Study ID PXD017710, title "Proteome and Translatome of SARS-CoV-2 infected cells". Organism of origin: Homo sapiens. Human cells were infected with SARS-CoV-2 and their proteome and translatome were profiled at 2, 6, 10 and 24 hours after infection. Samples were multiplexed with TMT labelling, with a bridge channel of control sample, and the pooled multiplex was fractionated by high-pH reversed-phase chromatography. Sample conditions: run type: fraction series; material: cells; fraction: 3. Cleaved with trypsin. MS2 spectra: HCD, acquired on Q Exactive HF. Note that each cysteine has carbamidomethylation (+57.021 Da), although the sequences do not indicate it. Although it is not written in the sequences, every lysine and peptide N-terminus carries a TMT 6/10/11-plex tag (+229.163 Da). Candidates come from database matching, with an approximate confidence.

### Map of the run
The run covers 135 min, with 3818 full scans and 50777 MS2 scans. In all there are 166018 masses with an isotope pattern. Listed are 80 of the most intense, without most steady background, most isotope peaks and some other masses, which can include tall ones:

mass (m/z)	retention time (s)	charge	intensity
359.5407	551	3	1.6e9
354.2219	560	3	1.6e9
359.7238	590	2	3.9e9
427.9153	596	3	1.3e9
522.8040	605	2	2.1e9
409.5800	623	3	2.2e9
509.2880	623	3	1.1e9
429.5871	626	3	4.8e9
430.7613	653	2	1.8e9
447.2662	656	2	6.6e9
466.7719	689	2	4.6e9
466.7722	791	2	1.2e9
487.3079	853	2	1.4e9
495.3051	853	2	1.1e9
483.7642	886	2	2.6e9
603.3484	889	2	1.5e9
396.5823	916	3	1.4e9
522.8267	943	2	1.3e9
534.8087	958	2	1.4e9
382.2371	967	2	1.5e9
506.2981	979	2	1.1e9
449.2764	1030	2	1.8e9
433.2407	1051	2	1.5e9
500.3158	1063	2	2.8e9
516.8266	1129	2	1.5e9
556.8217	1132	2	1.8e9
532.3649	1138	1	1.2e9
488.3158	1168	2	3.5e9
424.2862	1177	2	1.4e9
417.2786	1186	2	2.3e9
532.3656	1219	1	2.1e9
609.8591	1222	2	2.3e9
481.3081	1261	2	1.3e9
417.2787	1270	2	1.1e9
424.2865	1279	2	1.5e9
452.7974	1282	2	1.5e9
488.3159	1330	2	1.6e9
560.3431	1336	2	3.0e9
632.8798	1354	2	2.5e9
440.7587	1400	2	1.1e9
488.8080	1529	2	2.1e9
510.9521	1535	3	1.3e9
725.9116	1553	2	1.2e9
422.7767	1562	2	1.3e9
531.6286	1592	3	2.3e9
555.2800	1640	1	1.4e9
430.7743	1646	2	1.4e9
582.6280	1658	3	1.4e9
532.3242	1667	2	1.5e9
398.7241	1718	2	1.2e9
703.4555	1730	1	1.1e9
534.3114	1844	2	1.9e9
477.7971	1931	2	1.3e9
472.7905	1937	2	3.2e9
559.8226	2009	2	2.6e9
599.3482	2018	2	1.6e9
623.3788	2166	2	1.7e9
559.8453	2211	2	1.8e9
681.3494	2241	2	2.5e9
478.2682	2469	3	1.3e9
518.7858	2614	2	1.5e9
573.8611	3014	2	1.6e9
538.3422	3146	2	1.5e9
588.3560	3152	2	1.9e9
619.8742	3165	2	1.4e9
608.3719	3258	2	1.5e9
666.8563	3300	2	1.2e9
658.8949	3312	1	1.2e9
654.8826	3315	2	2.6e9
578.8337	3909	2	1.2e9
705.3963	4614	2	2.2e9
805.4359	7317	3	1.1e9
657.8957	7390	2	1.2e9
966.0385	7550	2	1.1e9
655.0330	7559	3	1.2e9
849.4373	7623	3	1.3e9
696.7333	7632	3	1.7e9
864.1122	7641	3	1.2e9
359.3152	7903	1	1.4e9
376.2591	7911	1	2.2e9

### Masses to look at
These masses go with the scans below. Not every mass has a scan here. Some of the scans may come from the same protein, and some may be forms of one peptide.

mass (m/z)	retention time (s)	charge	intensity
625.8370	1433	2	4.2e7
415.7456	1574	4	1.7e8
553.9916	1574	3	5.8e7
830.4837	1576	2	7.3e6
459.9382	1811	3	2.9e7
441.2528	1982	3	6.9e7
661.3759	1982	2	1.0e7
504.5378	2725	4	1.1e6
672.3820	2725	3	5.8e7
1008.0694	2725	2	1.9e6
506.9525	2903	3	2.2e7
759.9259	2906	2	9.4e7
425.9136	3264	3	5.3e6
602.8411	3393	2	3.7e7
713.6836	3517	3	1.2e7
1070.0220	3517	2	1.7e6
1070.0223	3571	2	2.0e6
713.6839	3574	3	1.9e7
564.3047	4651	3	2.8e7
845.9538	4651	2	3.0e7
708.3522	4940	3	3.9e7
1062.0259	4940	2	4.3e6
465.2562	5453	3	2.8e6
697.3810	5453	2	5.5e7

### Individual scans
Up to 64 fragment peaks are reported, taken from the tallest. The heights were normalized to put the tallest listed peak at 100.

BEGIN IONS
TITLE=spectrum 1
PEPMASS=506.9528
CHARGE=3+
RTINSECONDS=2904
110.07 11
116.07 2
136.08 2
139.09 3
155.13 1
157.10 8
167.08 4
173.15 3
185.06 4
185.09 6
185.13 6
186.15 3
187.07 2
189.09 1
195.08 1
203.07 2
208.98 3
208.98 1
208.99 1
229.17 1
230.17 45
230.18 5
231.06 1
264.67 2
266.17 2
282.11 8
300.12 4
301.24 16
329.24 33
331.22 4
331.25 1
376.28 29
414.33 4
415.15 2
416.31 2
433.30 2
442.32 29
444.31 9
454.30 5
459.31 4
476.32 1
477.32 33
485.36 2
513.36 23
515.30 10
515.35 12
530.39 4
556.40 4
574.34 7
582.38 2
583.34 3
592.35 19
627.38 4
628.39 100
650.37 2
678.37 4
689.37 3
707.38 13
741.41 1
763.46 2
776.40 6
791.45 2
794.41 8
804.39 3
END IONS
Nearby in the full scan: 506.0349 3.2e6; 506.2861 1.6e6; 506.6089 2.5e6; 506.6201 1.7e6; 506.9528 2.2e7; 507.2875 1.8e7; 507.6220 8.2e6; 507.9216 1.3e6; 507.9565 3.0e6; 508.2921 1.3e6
Matched peaks: internal-PS-CO at 157.10 | internal-PS-H2O at 167.08 | internal-SD-H2O at 185.06 | internal-PS at 185.09 | internal-LA at 185.13 | internal-AD at 187.07 | internal-SD at 203.07 | cleaved tag at 230.17 | internal-DD at 231.06 | internal-DPS-H2O at 282.11 | internal-DPS at 300.12 | a1 at 301.24 | b1 at 329.24 | y1 at 376.28 | a2 at 414.33 | internal-DPSD at 415.15 | b2 at 442.32 | y2-H2O at 459.31 | y2 at 477.32 | a3 at 485.36 | b3 at 513.36 | y3-H2O at 574.34 | y3 at 592.35 | b4 at 628.39 | y4-H2O at 689.37 | y4 at 707.38 | y5-H2O at 776.40 | y5 at 794.41
Call: VLADPSDDTK
Confidence in the match: 99%
Competing matches: -

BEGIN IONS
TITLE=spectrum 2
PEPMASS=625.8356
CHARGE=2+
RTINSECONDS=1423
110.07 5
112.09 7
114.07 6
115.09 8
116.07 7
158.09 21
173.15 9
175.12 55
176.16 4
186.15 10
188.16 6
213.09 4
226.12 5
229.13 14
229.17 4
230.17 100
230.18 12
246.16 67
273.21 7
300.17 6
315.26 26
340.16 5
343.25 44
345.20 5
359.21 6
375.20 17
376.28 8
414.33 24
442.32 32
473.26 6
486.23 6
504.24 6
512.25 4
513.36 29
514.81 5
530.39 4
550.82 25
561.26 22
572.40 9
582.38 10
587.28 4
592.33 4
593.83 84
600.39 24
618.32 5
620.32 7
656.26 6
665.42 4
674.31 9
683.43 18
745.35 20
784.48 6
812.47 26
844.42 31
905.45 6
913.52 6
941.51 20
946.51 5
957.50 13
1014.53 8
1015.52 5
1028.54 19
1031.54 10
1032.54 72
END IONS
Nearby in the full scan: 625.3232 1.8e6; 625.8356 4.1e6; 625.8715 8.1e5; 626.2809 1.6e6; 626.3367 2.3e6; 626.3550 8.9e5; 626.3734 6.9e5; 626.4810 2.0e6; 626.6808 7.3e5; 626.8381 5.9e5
Matched peaks: R-NH3 immonium at 112.09 | y1-NH3 at 158.09 | y1 at 175.12 | y2-NH3 at 229.13 | cleaved tag at 230.17 | y2 at 246.16 | a1 at 315.26 | b1 at 343.25 | y3 at 375.20 | a2 at 414.33 | b2 at 442.32 | y4-H2O at 486.23 | y4 at 504.24 | b3 at 513.36 | a4 at 572.40 | b4-H2O at 582.38 | y5-CH4SO at 587.28 | precursor-CH4SO++ at 593.83 | b4 at 600.39 | y6-CH4SO at 674.31 | b5-CH4SO at 683.43 | y7-CH4SO at 745.35 | b6-CH4SO at 812.47 | y8-CH4SO at 844.42 | b7-CH4SO at 941.51
Call: LVASM[Oxidation]EEAR
Confidence in the match: 99%
Competing matches: -

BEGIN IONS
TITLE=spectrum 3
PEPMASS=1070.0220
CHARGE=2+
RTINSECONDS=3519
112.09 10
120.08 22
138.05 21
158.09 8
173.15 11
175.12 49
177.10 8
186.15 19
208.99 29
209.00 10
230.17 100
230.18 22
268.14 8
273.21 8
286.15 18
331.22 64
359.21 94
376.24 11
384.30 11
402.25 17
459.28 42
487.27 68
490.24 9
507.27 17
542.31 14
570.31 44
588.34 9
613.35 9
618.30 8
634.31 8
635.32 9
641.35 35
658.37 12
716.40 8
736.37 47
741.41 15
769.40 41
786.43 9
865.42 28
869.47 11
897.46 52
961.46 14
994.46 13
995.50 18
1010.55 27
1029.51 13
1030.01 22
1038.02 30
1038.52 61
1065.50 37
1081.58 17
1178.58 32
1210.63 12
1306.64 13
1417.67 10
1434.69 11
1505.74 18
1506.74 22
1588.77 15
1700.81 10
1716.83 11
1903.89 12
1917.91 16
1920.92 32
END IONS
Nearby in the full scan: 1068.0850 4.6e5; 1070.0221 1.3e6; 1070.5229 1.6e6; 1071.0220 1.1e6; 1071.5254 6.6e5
Matched peaks: R-NH3 immonium at 112.09 | F immonium at 120.08 | y1-NH3 at 158.09 | y1 at 175.12 | cleaved tag at 230.17 | y2-NH3 at 286.15 | a1 at 331.22 | b1 at 359.21 | a2 at 459.28 | b2 at 487.27 | y4-NH3 at 490.24 | y4 at 507.27 | b3-CH4SO at 570.31 | y5-NH3 at 618.30 | b3 at 634.31 | y5 at 635.32 | b4-CH4SO at 641.35 | y6 at 736.37 | b5-CH4SO at 769.40 | y7 at 865.42 | b6-CH4SO at 897.46 | b6 at 961.46 | y8 at 994.46 | b7-CH4SO at 1010.55 | precursor-CH4SO++ at 1038.02 | precursor-CH4SO++ 13C at 1038.52 | y9 at 1065.50 | b8-CH4SO at 1081.58 | y10 at 1178.58 | b9-CH4SO at 1210.63 | y11 at 1306.64 | y12-NH3 at 1417.67 | y12 at 1434.69 | y13 at 1505.74 | y13 13C at 1506.74 | y14-CH4SO at 1588.77 | y15-CH4SO at 1716.83
Call: EQM[Oxidation]AQQLAEETQGFQR
Confidence in the match: 99%
Competing matches: -

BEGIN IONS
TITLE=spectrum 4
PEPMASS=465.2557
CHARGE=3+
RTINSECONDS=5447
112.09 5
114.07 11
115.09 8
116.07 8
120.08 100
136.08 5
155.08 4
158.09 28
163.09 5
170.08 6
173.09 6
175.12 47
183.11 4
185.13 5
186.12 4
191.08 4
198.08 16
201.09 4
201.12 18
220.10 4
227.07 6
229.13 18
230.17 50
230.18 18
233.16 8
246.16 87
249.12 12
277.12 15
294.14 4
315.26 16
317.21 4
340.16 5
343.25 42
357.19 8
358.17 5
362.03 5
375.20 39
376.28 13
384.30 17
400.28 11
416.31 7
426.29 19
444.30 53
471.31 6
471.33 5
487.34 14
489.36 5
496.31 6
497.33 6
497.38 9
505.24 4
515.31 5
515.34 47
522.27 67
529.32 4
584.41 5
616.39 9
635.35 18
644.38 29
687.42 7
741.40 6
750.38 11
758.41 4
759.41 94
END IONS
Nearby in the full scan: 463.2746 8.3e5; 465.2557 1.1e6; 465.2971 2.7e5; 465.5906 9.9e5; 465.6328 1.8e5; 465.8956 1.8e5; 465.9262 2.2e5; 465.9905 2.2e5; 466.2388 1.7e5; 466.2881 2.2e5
Matched peaks: R-NH3 immonium at 112.09 | F immonium at 120.08 | internal-TA-H2O at 155.08 | y1-NH3 at 158.09 | internal-TA at 173.09 | y1 at 175.12 | internal-AE at 201.09 | y2-NH3 at 229.13 | cleaved tag at 230.17 | y2 at 246.16 | internal-FE-CO at 249.12 | internal-FE at 277.12 | a1 at 315.26 | b1 at 343.25 | y3-H2O at 357.19 | y3-NH3 at 358.17 | y3 at 375.20 | a2 at 416.31 | b2-H2O at 426.29 | b2 at 444.30 | a3 at 487.34 | b3-H2O at 497.33 | y4-NH3 at 505.24 | b3 at 515.34 | y4 at 522.27 | a4 at 616.39 | y5 at 635.35 | b4 at 644.38 | b5-H2O at 741.40 | y6 at 750.38 | b5 at 759.41
Call: LTAEDLFEAR
Confidence in the match: 99%
Competing matches: -

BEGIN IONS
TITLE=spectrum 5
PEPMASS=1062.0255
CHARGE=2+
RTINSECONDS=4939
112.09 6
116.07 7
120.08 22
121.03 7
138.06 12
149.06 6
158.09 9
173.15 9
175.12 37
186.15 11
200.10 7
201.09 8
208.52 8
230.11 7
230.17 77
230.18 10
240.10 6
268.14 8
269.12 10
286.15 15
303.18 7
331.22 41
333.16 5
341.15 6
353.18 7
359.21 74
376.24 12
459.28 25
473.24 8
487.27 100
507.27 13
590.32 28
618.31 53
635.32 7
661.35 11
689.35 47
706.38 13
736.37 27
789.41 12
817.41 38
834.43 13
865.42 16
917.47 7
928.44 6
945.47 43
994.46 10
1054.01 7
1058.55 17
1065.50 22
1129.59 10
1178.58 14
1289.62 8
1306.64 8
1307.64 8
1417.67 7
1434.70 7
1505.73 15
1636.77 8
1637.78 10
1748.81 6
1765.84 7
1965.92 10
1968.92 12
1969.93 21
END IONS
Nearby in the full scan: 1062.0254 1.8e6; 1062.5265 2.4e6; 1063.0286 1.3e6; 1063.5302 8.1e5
Relative to scan 3, the neutral mass is about 15.99 Da lighter. Shared peaks include that scan's y6, y7, y8, y9, y10, y11, y12 and y13. Shifted by that mass: that scan's b3 to 618.31, b6 to 945.47.
Matched peaks: R-NH3 immonium at 112.09 | F immonium at 120.08 | y1-NH3 at 158.09 | y1 at 175.12 | internal-AQ at 200.10 | internal-AE at 201.09 | internal-TQ at 230.11 | cleaved tag at 230.17 | y2-NH3 at 286.15 | y2 at 303.18 | a1 at 331.22 | internal-QGF at 333.16 | b1 at 359.21 | a2 at 459.28 | b2 at 487.27 | y4 at 507.27 | a3 at 590.32 | b3 at 618.31 | y5 at 635.32 | a4 at 661.35 | b4 at 689.35 | y6 at 736.37 | a5 at 789.41 | b5 at 817.41 | y7 at 865.42 | a6 at 917.47 | b6-NH3 at 928.44 | b6 at 945.47 | y8 at 994.46 | b7 at 1058.55 | y9 at 1065.50 | b8 at 1129.59 | y10 at 1178.58 | y11-NH3 at 1289.62 | y11 at 1306.64 | y11 13C at 1307.64 | y12-NH3 at 1417.67 | y12 at 1434.70 | y13 at 1505.73 | y14 at 1636.77 | y14 13C at 1637.78
Call: EQMAQQLAEETQGFQR
Confidence in the match: 99%
Competing matches: -

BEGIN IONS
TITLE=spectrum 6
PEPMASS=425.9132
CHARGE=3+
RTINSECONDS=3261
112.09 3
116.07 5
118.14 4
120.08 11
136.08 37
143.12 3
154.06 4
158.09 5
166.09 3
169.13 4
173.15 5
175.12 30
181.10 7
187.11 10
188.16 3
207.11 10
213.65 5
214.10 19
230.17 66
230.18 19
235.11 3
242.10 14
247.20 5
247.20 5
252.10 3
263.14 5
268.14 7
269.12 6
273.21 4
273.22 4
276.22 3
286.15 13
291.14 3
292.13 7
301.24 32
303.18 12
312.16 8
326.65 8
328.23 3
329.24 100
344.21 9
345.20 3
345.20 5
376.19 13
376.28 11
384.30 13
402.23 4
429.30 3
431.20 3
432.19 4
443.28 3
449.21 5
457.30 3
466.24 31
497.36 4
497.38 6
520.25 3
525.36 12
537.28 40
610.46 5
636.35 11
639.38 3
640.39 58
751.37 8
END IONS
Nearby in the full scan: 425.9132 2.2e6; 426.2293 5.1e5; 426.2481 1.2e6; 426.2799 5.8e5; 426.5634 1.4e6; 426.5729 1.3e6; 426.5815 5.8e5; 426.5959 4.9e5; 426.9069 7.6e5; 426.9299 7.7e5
Matched peaks: R-NH3 immonium at 112.09 | Y immonium at 136.08 | y1-NH3 at 158.09 | y1 at 175.12 | internal-AY-CO at 207.11 | cleaved tag at 230.17 | internal-AY at 235.11 | y2-NH3 at 286.15 | internal-YQ at 292.13 | a1 at 301.24 | y2 at 303.18 | internal-PVD at 312.16 | b1 at 329.24 | y6++ at 376.19 | y3-NH3 at 449.21 | y3 at 466.24 | a3 at 497.36 | y4-NH3 at 520.25 | b3 at 525.36 | y4 at 537.28 | y5 at 636.35 | b4 at 640.39 | y6 at 751.37
Call: VPVDVAYQR
Confidence in the match: 99%
Competing matches: -

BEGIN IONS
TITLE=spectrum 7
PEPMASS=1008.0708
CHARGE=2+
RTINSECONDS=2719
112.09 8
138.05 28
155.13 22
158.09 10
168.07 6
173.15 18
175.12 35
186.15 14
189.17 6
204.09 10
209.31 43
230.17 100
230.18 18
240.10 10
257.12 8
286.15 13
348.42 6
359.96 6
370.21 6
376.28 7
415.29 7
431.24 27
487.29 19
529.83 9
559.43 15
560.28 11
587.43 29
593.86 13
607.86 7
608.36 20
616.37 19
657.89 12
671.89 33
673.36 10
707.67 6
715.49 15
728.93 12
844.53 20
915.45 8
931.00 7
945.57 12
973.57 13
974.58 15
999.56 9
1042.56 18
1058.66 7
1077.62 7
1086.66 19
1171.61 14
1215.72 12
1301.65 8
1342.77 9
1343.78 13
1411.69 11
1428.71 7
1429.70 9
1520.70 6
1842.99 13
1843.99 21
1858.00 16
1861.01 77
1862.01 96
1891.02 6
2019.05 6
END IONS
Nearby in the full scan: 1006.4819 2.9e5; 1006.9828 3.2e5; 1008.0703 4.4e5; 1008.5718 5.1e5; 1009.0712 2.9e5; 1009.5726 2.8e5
Matched peaks: R-NH3 immonium at 112.09 | y1-NH3 at 158.09 | y1 at 175.12 | cleaved tag at 230.17 | y2-NH3 at 286.15 | internal-LQQ at 370.21 | y3 at 431.24 | a1 at 559.43 | y4 at 560.28 | b1 at 587.43 | b6++ at 607.86 | b7++ at 671.89 | y5 at 673.36 | b2 at 715.49 | b3 at 844.53 | a4 at 945.57 | b4 at 973.57 | b4 13C at 974.58 | precursor-NH3++ at 999.56 | y8 at 1042.56 | a5 at 1058.66 | b5 at 1086.66 | y9 at 1171.61 | b7 at 1342.77 | b7 13C at 1343.78 | y11-NH3 at 1411.69 | y11 at 1428.71 | y11 13C at 1429.70
Call: KQEELQQLEQQR
Confidence in the match: 99%
Competing matches: -

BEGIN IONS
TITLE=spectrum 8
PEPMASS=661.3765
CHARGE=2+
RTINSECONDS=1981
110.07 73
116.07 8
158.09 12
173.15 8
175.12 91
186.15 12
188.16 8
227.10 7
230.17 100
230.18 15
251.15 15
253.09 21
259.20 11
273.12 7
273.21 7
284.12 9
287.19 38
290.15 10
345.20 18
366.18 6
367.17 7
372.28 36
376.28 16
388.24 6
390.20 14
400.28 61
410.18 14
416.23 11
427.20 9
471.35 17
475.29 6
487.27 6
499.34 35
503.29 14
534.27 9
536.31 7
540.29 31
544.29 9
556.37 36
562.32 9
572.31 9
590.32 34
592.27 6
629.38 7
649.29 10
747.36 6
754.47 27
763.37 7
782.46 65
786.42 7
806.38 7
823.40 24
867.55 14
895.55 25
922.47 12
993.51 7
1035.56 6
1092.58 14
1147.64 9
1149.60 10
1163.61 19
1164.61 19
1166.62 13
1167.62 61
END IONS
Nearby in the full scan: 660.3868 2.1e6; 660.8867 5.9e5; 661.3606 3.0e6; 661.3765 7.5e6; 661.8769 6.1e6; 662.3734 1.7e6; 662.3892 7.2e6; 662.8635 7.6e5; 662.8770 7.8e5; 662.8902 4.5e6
Matched peaks: H immonium at 110.07 | y1-NH3 at 158.09 | y1 at 175.12 | internal-PE at 227.10 | cleaved tag at 230.17 | internal-LH at 251.15 | internal-HD at 253.09 | a1 at 259.20 | y2-NH3 at 273.12 | internal-GPE at 284.12 | b1 at 287.19 | y2 at 290.15 | internal-LHD at 366.18 | a2 at 372.28 | b2 at 400.28 | y3-NH3 at 410.18 | y3 at 427.20 | a3 at 471.35 | b3 at 499.34 | y4 at 540.29 | b4 at 556.37 | internal-PELHD at 592.27 | a6 at 754.47 | b6 at 782.46 | y7-NH3 at 806.38 | y7 at 823.40 | a7 at 867.55 | b7 at 895.55 | y8 at 922.47 | y9 at 1035.56 | b9 at 1147.64
Call: GLVGPELHDR
Confidence in the match: 99%
Competing matches: -

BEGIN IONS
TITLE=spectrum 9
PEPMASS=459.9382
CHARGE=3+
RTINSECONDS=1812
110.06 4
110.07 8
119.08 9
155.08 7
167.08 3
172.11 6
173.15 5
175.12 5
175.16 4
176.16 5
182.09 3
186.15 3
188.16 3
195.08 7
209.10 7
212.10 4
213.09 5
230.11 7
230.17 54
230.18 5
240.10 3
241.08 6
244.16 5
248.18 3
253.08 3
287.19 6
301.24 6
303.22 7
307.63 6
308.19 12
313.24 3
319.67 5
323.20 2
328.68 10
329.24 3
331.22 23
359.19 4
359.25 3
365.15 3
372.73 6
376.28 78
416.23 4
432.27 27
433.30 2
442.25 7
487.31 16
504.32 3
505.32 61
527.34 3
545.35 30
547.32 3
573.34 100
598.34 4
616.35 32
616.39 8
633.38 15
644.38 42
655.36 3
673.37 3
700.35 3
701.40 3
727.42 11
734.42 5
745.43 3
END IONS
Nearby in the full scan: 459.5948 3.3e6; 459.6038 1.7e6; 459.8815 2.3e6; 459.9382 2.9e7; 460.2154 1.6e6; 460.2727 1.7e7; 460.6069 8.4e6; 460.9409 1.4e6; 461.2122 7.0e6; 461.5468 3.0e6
Matched peaks: internal-TQ-H2O at 212.10 | internal-TQ at 230.11 | cleaved tag at 230.17 | y2-H2O++ at 244.16 | a1 at 303.22 | y3-H2O++ at 308.19 | b1 at 331.22 | y1-NH3 at 359.25 | y1 at 376.28 | a2 at 432.27 | b2-H2O at 442.25 | y2-H2O at 487.31 | y2 at 505.32 | a3 at 545.35 | b3 at 573.34 | y3-NH3 at 616.35 | a4 at 616.39 | y3 at 633.38 | b4 at 644.38 | b5-H2O at 727.42 | y4 at 734.42 | b5 at 745.43
Call: TELATQEK
Confidence in the match: 99%
Competing matches: -

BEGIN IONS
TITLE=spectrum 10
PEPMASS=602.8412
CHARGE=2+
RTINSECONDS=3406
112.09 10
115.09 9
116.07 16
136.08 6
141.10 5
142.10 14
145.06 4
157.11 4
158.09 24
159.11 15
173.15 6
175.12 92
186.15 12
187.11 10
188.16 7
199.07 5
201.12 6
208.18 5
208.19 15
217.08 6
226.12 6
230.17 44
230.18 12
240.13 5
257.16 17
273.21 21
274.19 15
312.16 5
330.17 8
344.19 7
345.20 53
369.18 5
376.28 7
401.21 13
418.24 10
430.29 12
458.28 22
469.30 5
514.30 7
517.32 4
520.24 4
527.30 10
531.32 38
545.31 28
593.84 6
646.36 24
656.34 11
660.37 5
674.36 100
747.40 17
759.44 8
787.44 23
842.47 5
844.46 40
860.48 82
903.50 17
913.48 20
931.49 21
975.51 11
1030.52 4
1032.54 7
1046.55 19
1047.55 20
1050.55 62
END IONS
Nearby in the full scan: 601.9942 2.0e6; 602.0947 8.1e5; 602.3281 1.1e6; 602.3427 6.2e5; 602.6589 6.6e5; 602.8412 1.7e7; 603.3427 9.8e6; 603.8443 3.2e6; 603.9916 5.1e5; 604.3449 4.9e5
Matched peaks: R-NH3 immonium at 112.09 | internal-GS at 145.06 | y1-H2O at 157.11 | y1-NH3 at 158.09 | internal-SV-CO at 159.11 | y1 at 175.12 | internal-SV at 187.11 | internal-SE-H2O at 199.07 | internal-LS at 201.12 | internal-SE at 217.08 | cleaved tag at 230.17 | y2-NH3 at 257.16 | y2 at 274.19 | internal-LSE-H2O at 312.16 | internal-LSE at 330.17 | y3-NH3 at 344.19 | b1 at 345.20 | y4-NH3 at 401.21 | y4 at 418.24 | a2 at 430.29 | b2 at 458.28 | y5-NH3 at 514.30 | a3 at 517.32 | b3-H2O at 527.30 | y5 at 531.32 | b3 at 545.31 | precursor-H2O++ at 593.84 | a4 at 646.36 | b4-H2O at 656.34 | y6 at 660.37 | b4 at 674.36 | y7 at 747.40 | a5 at 759.44 | b5 at 787.44 | y8-H2O at 842.47 | b6 at 844.46 | y8 at 860.48 | a7 at 903.50 | b7-H2O at 913.48 | b7 at 931.49
Call: DLSELGSVR
Confidence in the match: 99%
Competing matches: -

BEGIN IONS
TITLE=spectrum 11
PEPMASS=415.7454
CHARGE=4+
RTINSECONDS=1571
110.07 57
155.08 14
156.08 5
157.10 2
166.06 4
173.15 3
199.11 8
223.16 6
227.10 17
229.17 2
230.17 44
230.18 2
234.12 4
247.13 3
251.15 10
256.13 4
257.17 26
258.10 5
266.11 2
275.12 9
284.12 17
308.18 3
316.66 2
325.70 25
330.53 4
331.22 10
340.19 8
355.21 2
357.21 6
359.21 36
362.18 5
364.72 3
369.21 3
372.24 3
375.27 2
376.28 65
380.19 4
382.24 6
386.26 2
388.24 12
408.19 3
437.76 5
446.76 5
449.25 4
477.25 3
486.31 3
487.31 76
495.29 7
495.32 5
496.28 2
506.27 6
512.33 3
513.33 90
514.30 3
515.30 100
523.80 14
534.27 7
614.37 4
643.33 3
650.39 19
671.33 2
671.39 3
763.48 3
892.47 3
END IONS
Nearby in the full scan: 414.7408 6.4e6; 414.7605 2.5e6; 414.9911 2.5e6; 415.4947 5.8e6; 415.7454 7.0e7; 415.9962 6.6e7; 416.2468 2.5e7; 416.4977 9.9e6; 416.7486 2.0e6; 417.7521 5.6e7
Matched peaks: H immonium at 110.07 | internal-GP at 155.08 | internal-GV at 157.10 | internal-PE-CO at 199.11 | internal-LH-CO at 223.16 | internal-PE at 227.10 | cleaved tag at 230.17 | internal-HH-CO at 247.13 | internal-LH at 251.15 | y2++ at 257.17 | internal-GPE-H2O at 266.11 | internal-HH at 275.12 | internal-GPE at 284.12 | y3++ at 325.70 | y6+++ at 330.53 | a1 at 331.22 | internal-PEL at 340.19 | b1 at 359.21 | internal-ELH-H2O at 362.18 | y1 at 376.28 | internal-ELH at 380.19 | y4++ at 382.24 | a2 at 388.24 | y5-H2O++ at 437.76 | y5++ at 446.76 | internal-PELH at 477.25 | a3 at 487.31 | y6++ at 495.29 | y2-H2O at 495.32 | y2 at 513.33 | b3 at 515.30 | y7++ at 523.80 | b4 at 614.37 | y3 at 650.39 | b5 at 671.39 | y4 at 763.48
Call: EGVVGPELHHK
Confidence in the match: 99%
Competing matches: -

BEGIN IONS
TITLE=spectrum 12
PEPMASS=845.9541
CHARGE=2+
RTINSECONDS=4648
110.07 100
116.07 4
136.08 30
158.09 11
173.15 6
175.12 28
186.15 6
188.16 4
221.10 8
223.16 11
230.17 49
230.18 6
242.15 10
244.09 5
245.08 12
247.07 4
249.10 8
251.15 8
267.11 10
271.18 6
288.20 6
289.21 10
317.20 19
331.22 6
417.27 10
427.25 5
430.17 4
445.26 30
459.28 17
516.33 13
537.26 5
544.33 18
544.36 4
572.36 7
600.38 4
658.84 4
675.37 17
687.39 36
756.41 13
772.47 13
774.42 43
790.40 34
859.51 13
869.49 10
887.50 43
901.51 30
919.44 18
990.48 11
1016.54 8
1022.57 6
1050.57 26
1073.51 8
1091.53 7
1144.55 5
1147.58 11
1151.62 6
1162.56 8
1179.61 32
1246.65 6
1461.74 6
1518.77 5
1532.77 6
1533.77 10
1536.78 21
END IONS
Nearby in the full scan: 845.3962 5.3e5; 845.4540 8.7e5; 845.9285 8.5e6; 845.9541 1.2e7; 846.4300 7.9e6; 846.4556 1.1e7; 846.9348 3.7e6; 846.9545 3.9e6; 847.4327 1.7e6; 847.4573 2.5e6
Matched peaks: y1-NH3 at 158.09 | y1 at 175.12 | cleaved tag at 230.17 | y2-NH3 at 271.18 | y2 at 288.20 | a1 at 289.21 | b1 at 317.20 | a2 at 417.27 | b2-H2O at 427.25 | b2 at 445.26 | a3 at 516.33 | b3 at 544.33 | y5 at 600.38 | b4 at 675.37 | y7 at 772.47 | b5 at 790.40 | y8 at 901.51 | b6 at 919.44 | b7 at 990.48 | y9 at 1016.54 | b8-H2O at 1073.51 | b8 at 1091.53 | b9-H2O at 1144.55 | y10 at 1147.58 | b9 at 1162.56 | y11 at 1246.65
Call: SQVMDEATALQLR
Confidence in the match: 99%
Competing matches: -
Probable co-eluting peptide: TQIDSLYEHIQD, 2+, precursor 845.93. Ions: b2 at 459.28 | b3 at 572.36 | b4 at 687.39 | b5 at 774.42 | b6 at 887.50 | b7 at 1050.57 | b8 at 1179.61

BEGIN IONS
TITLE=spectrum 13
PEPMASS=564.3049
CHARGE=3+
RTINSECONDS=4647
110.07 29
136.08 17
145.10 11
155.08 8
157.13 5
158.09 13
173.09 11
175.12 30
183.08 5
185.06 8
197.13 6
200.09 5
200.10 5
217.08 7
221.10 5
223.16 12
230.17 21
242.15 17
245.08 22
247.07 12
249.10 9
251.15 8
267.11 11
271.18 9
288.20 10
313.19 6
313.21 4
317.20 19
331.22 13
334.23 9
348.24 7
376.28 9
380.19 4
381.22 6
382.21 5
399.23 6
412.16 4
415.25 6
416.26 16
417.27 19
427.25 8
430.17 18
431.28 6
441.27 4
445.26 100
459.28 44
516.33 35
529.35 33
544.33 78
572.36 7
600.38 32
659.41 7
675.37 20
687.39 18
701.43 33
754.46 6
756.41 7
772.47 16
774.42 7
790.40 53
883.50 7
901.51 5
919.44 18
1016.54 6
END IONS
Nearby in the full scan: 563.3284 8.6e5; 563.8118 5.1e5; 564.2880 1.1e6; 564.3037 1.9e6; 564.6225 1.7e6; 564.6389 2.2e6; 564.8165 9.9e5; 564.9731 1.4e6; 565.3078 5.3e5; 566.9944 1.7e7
The same neutral mass as scan 12, in a different charge state and at about the same time. Shared peaks include scan 12's b5, b6, y1, y2, y5, y7, y8 and y9.
Matched peaks: internal-AT-CO at 145.10 | internal-AT-H2O at 155.08 | y1-NH3 at 158.09 | internal-AT at 173.09 | y1 at 175.12 | internal-DE-CO at 217.08 | cleaved tag at 230.17 | internal-LQ at 242.15 | internal-DE at 245.08 | internal-MD at 247.07 | y2-NH3 at 271.18 | y2 at 288.20 | internal-ALQ at 313.19 | b1 at 317.20 | y3-NH3 at 399.23 | y3 at 416.26 | a2 at 417.27 | b2-H2O at 427.25 | b2 at 445.26 | a3 at 516.33 | y4 at 529.35 | b3 at 544.33 | y5 at 600.38 | b4 at 675.37 | y6 at 701.43 | y7-H2O at 754.46 | y7 at 772.47 | b5 at 790.40 | y8-H2O at 883.50 | y8 at 901.51 | b6 at 919.44 | y9 at 1016.54
Call: SQVMDEATALQLR
Confidence in the match: 99%
Competing matches: -

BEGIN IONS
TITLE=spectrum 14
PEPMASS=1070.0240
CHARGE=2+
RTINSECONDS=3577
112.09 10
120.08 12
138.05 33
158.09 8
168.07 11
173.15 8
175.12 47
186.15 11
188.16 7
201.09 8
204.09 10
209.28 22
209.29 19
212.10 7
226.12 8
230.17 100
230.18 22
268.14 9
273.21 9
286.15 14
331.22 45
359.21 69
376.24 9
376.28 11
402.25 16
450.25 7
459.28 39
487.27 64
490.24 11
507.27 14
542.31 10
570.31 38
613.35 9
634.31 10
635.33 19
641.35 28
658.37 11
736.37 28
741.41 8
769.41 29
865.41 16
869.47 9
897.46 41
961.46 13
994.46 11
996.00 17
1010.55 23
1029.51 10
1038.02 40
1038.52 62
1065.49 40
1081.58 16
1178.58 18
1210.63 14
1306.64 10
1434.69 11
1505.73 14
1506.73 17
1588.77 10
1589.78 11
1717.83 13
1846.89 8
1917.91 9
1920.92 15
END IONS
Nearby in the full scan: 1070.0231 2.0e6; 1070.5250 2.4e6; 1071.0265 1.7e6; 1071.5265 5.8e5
The same precursor as scan 3. Shared peaks include scan 3's y6, y7, y8, y9, y10, y11, y12 and y13.
Matched peaks: R-NH3 immonium at 112.09 | F immonium at 120.08 | y1-NH3 at 158.09 | y1 at 175.12 | internal-AE at 201.09 | cleaved tag at 230.17 | y2-NH3 at 286.15 | a1 at 331.22 | b1 at 359.21 | y3 at 450.25 | a2 at 459.28 | b2 at 487.27 | y4-NH3 at 490.24 | y4 at 507.27 | b3-CH4SO at 570.31 | b3 at 634.31 | y5 at 635.33 | b4-CH4SO at 641.35 | y6 at 736.37 | b5-CH4SO at 769.41 | y7 at 865.41 | b6-CH4SO at 897.46 | b6 at 961.46 | y8 at 994.46 | b7-CH4SO at 1010.55 | precursor-CH4SO++ at 1038.02 | precursor-CH4SO++ 13C at 1038.52 | y9 at 1065.49 | b8-CH4SO at 1081.58 | y10 at 1178.58 | b9-CH4SO at 1210.63 | y11 at 1306.64 | y12 at 1434.69 | y13 at 1505.73 | y13 13C at 1506.73 | y14-CH4SO at 1588.77 | y14-CH4SO 13C at 1589.78
Call: EQM[Oxidation]AQQLAEETQGFQR
Confidence in the match: 99%
Competing matches: -

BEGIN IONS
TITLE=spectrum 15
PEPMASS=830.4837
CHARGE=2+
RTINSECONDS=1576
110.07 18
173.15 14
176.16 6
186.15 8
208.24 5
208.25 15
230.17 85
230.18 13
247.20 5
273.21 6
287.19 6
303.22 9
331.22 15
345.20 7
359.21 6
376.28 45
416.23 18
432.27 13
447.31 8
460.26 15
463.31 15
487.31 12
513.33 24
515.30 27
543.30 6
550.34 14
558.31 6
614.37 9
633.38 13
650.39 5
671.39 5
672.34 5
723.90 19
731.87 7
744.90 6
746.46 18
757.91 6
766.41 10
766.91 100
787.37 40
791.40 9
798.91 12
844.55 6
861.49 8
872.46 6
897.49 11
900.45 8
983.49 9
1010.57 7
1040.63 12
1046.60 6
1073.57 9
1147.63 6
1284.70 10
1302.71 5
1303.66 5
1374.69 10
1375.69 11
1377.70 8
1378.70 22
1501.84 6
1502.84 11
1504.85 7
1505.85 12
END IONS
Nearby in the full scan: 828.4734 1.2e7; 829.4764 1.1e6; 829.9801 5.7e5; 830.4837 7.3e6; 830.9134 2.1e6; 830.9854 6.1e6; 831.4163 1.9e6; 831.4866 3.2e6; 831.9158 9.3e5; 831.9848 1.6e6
The same neutral mass as scan 11, at another charge and at about the same time. The peaks in common include scan 11's b1, b3, b4, b5, y1, y2 and y3.
Matched peaks: H immonium at 110.07 | cleaved tag at 230.17 | a1 at 331.22 | b1 at 359.21 | y1 at 376.28 | b2 at 416.23 | a3 at 487.31 | y2 at 513.33 | b3 at 515.30 | b4 at 614.37 | y3 at 650.39 | b5 at 671.39 | b7 at 897.49 | b8 at 1010.57 | y7 at 1046.60 | b9 at 1147.63 | b10 at 1284.70
Call: EGVVGPELHHK
Confidence in the match: 99%
Competing matches: -

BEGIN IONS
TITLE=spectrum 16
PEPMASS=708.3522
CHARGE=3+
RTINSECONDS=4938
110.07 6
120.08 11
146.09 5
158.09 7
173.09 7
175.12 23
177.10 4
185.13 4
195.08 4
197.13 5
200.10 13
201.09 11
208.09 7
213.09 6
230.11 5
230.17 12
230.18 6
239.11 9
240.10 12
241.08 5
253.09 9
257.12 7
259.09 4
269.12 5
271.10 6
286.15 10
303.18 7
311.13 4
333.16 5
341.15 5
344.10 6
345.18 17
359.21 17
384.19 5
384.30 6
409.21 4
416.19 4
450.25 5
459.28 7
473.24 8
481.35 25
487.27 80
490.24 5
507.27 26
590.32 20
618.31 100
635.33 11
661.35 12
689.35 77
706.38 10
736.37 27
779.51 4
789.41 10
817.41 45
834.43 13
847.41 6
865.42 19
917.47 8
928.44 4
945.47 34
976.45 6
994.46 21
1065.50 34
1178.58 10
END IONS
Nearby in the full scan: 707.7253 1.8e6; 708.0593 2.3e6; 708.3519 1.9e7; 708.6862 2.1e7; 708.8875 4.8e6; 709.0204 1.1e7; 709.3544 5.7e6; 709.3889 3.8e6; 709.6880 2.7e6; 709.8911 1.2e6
The same neutral mass as scan 5, at another charge and at about the same time. Recurring here: that scan's y2, y4, y5, y6, y7, y8, y9 and y10.
Matched peaks: F immonium at 120.08 | y1-NH3 at 158.09 | internal-AE-CO at 173.09 | y1 at 175.12 | internal-LA at 185.13 | internal-AQ at 200.10 | internal-AE at 201.09 | internal-TQ at 230.11 | cleaved tag at 230.17 | internal-EE-H2O at 241.08 | internal-QQ at 257.12 | internal-EE at 259.09 | y2-NH3 at 286.15 | y2 at 303.18 | internal-QGF at 333.16 | b1 at 359.21 | y3 at 450.25 | a2 at 459.28 | b2 at 487.27 | y4-NH3 at 490.24 | y4 at 507.27 | a3 at 590.32 | b3 at 618.31 | y5 at 635.33 | a4 at 661.35 | b4 at 689.35 | y6 at 736.37 | a5 at 789.41 | b5 at 817.41 | y7-H2O at 847.41 | y7 at 865.42 | a6 at 917.47 | b6-NH3 at 928.44 | b6 at 945.47 | y8-H2O at 976.45 | y8 at 994.46 | y9 at 1065.50 | y10 at 1178.58
Call: EQMAQQLAEETQGFQR
Confidence in the match: 99%
Competing matches: -

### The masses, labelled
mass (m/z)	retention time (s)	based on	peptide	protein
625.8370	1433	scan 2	LVASM[Oxidation]EEAR	PLEC
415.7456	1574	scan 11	EGVVGPELHHK	PLEC
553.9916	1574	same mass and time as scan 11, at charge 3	EGVVGPELHHK	PLEC
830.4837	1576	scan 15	EGVVGPELHHK	PLEC
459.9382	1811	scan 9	TELATQEK	PLEC
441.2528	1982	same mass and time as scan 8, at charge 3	GLVGPELHDR	PLEC
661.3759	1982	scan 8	GLVGPELHDR	PLEC
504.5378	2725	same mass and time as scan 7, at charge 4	KQEELQQLEQQR	PLEC
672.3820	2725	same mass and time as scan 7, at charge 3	KQEELQQLEQQR	PLEC
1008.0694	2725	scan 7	KQEELQQLEQQR	PLEC
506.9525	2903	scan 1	VLADPSDDTK	PLEC (or a close relative)
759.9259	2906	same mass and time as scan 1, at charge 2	VLADPSDDTK	PLEC (or a close relative)
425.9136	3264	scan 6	VPVDVAYQR	PLEC (or a close relative)
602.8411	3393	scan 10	DLSELGSVR	PLEC
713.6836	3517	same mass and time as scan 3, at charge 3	EQM[Oxidation]AQQLAEETQGFQR	PLEC
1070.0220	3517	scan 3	EQM[Oxidation]AQQLAEETQGFQR	PLEC
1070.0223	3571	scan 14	EQM[Oxidation]AQQLAEETQGFQR	PLEC
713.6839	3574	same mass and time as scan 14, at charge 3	EQM[Oxidation]AQQLAEETQGFQR	PLEC
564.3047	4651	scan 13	SQVMDEATALQLR	PLEC
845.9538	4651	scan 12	SQVMDEATALQLR	PLEC
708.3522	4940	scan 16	EQMAQQLAEETQGFQR	PLEC
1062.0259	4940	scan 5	EQMAQQLAEETQGFQR	PLEC
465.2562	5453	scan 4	LTAEDLFEAR	PLEC
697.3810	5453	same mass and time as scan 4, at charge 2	LTAEDLFEAR	PLEC

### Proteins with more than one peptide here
- Scans 1, 2, 3, 4, 5, 6, 7, 8, 9, 10, 11, 12, 13, 14, 15 and 16: 11 peptides of Plectin (PLEC, Q15149). These scans cover residues 2488-2503, 2557-2564, 2685-2693, 2706-2717, 2893-2903, 2979-2988, 3477-3485, 3620-3628, 3784-3793, 3888-3897 and 4037-4049 of its 4684 residues. 2 of the peptides could also come from a close relative.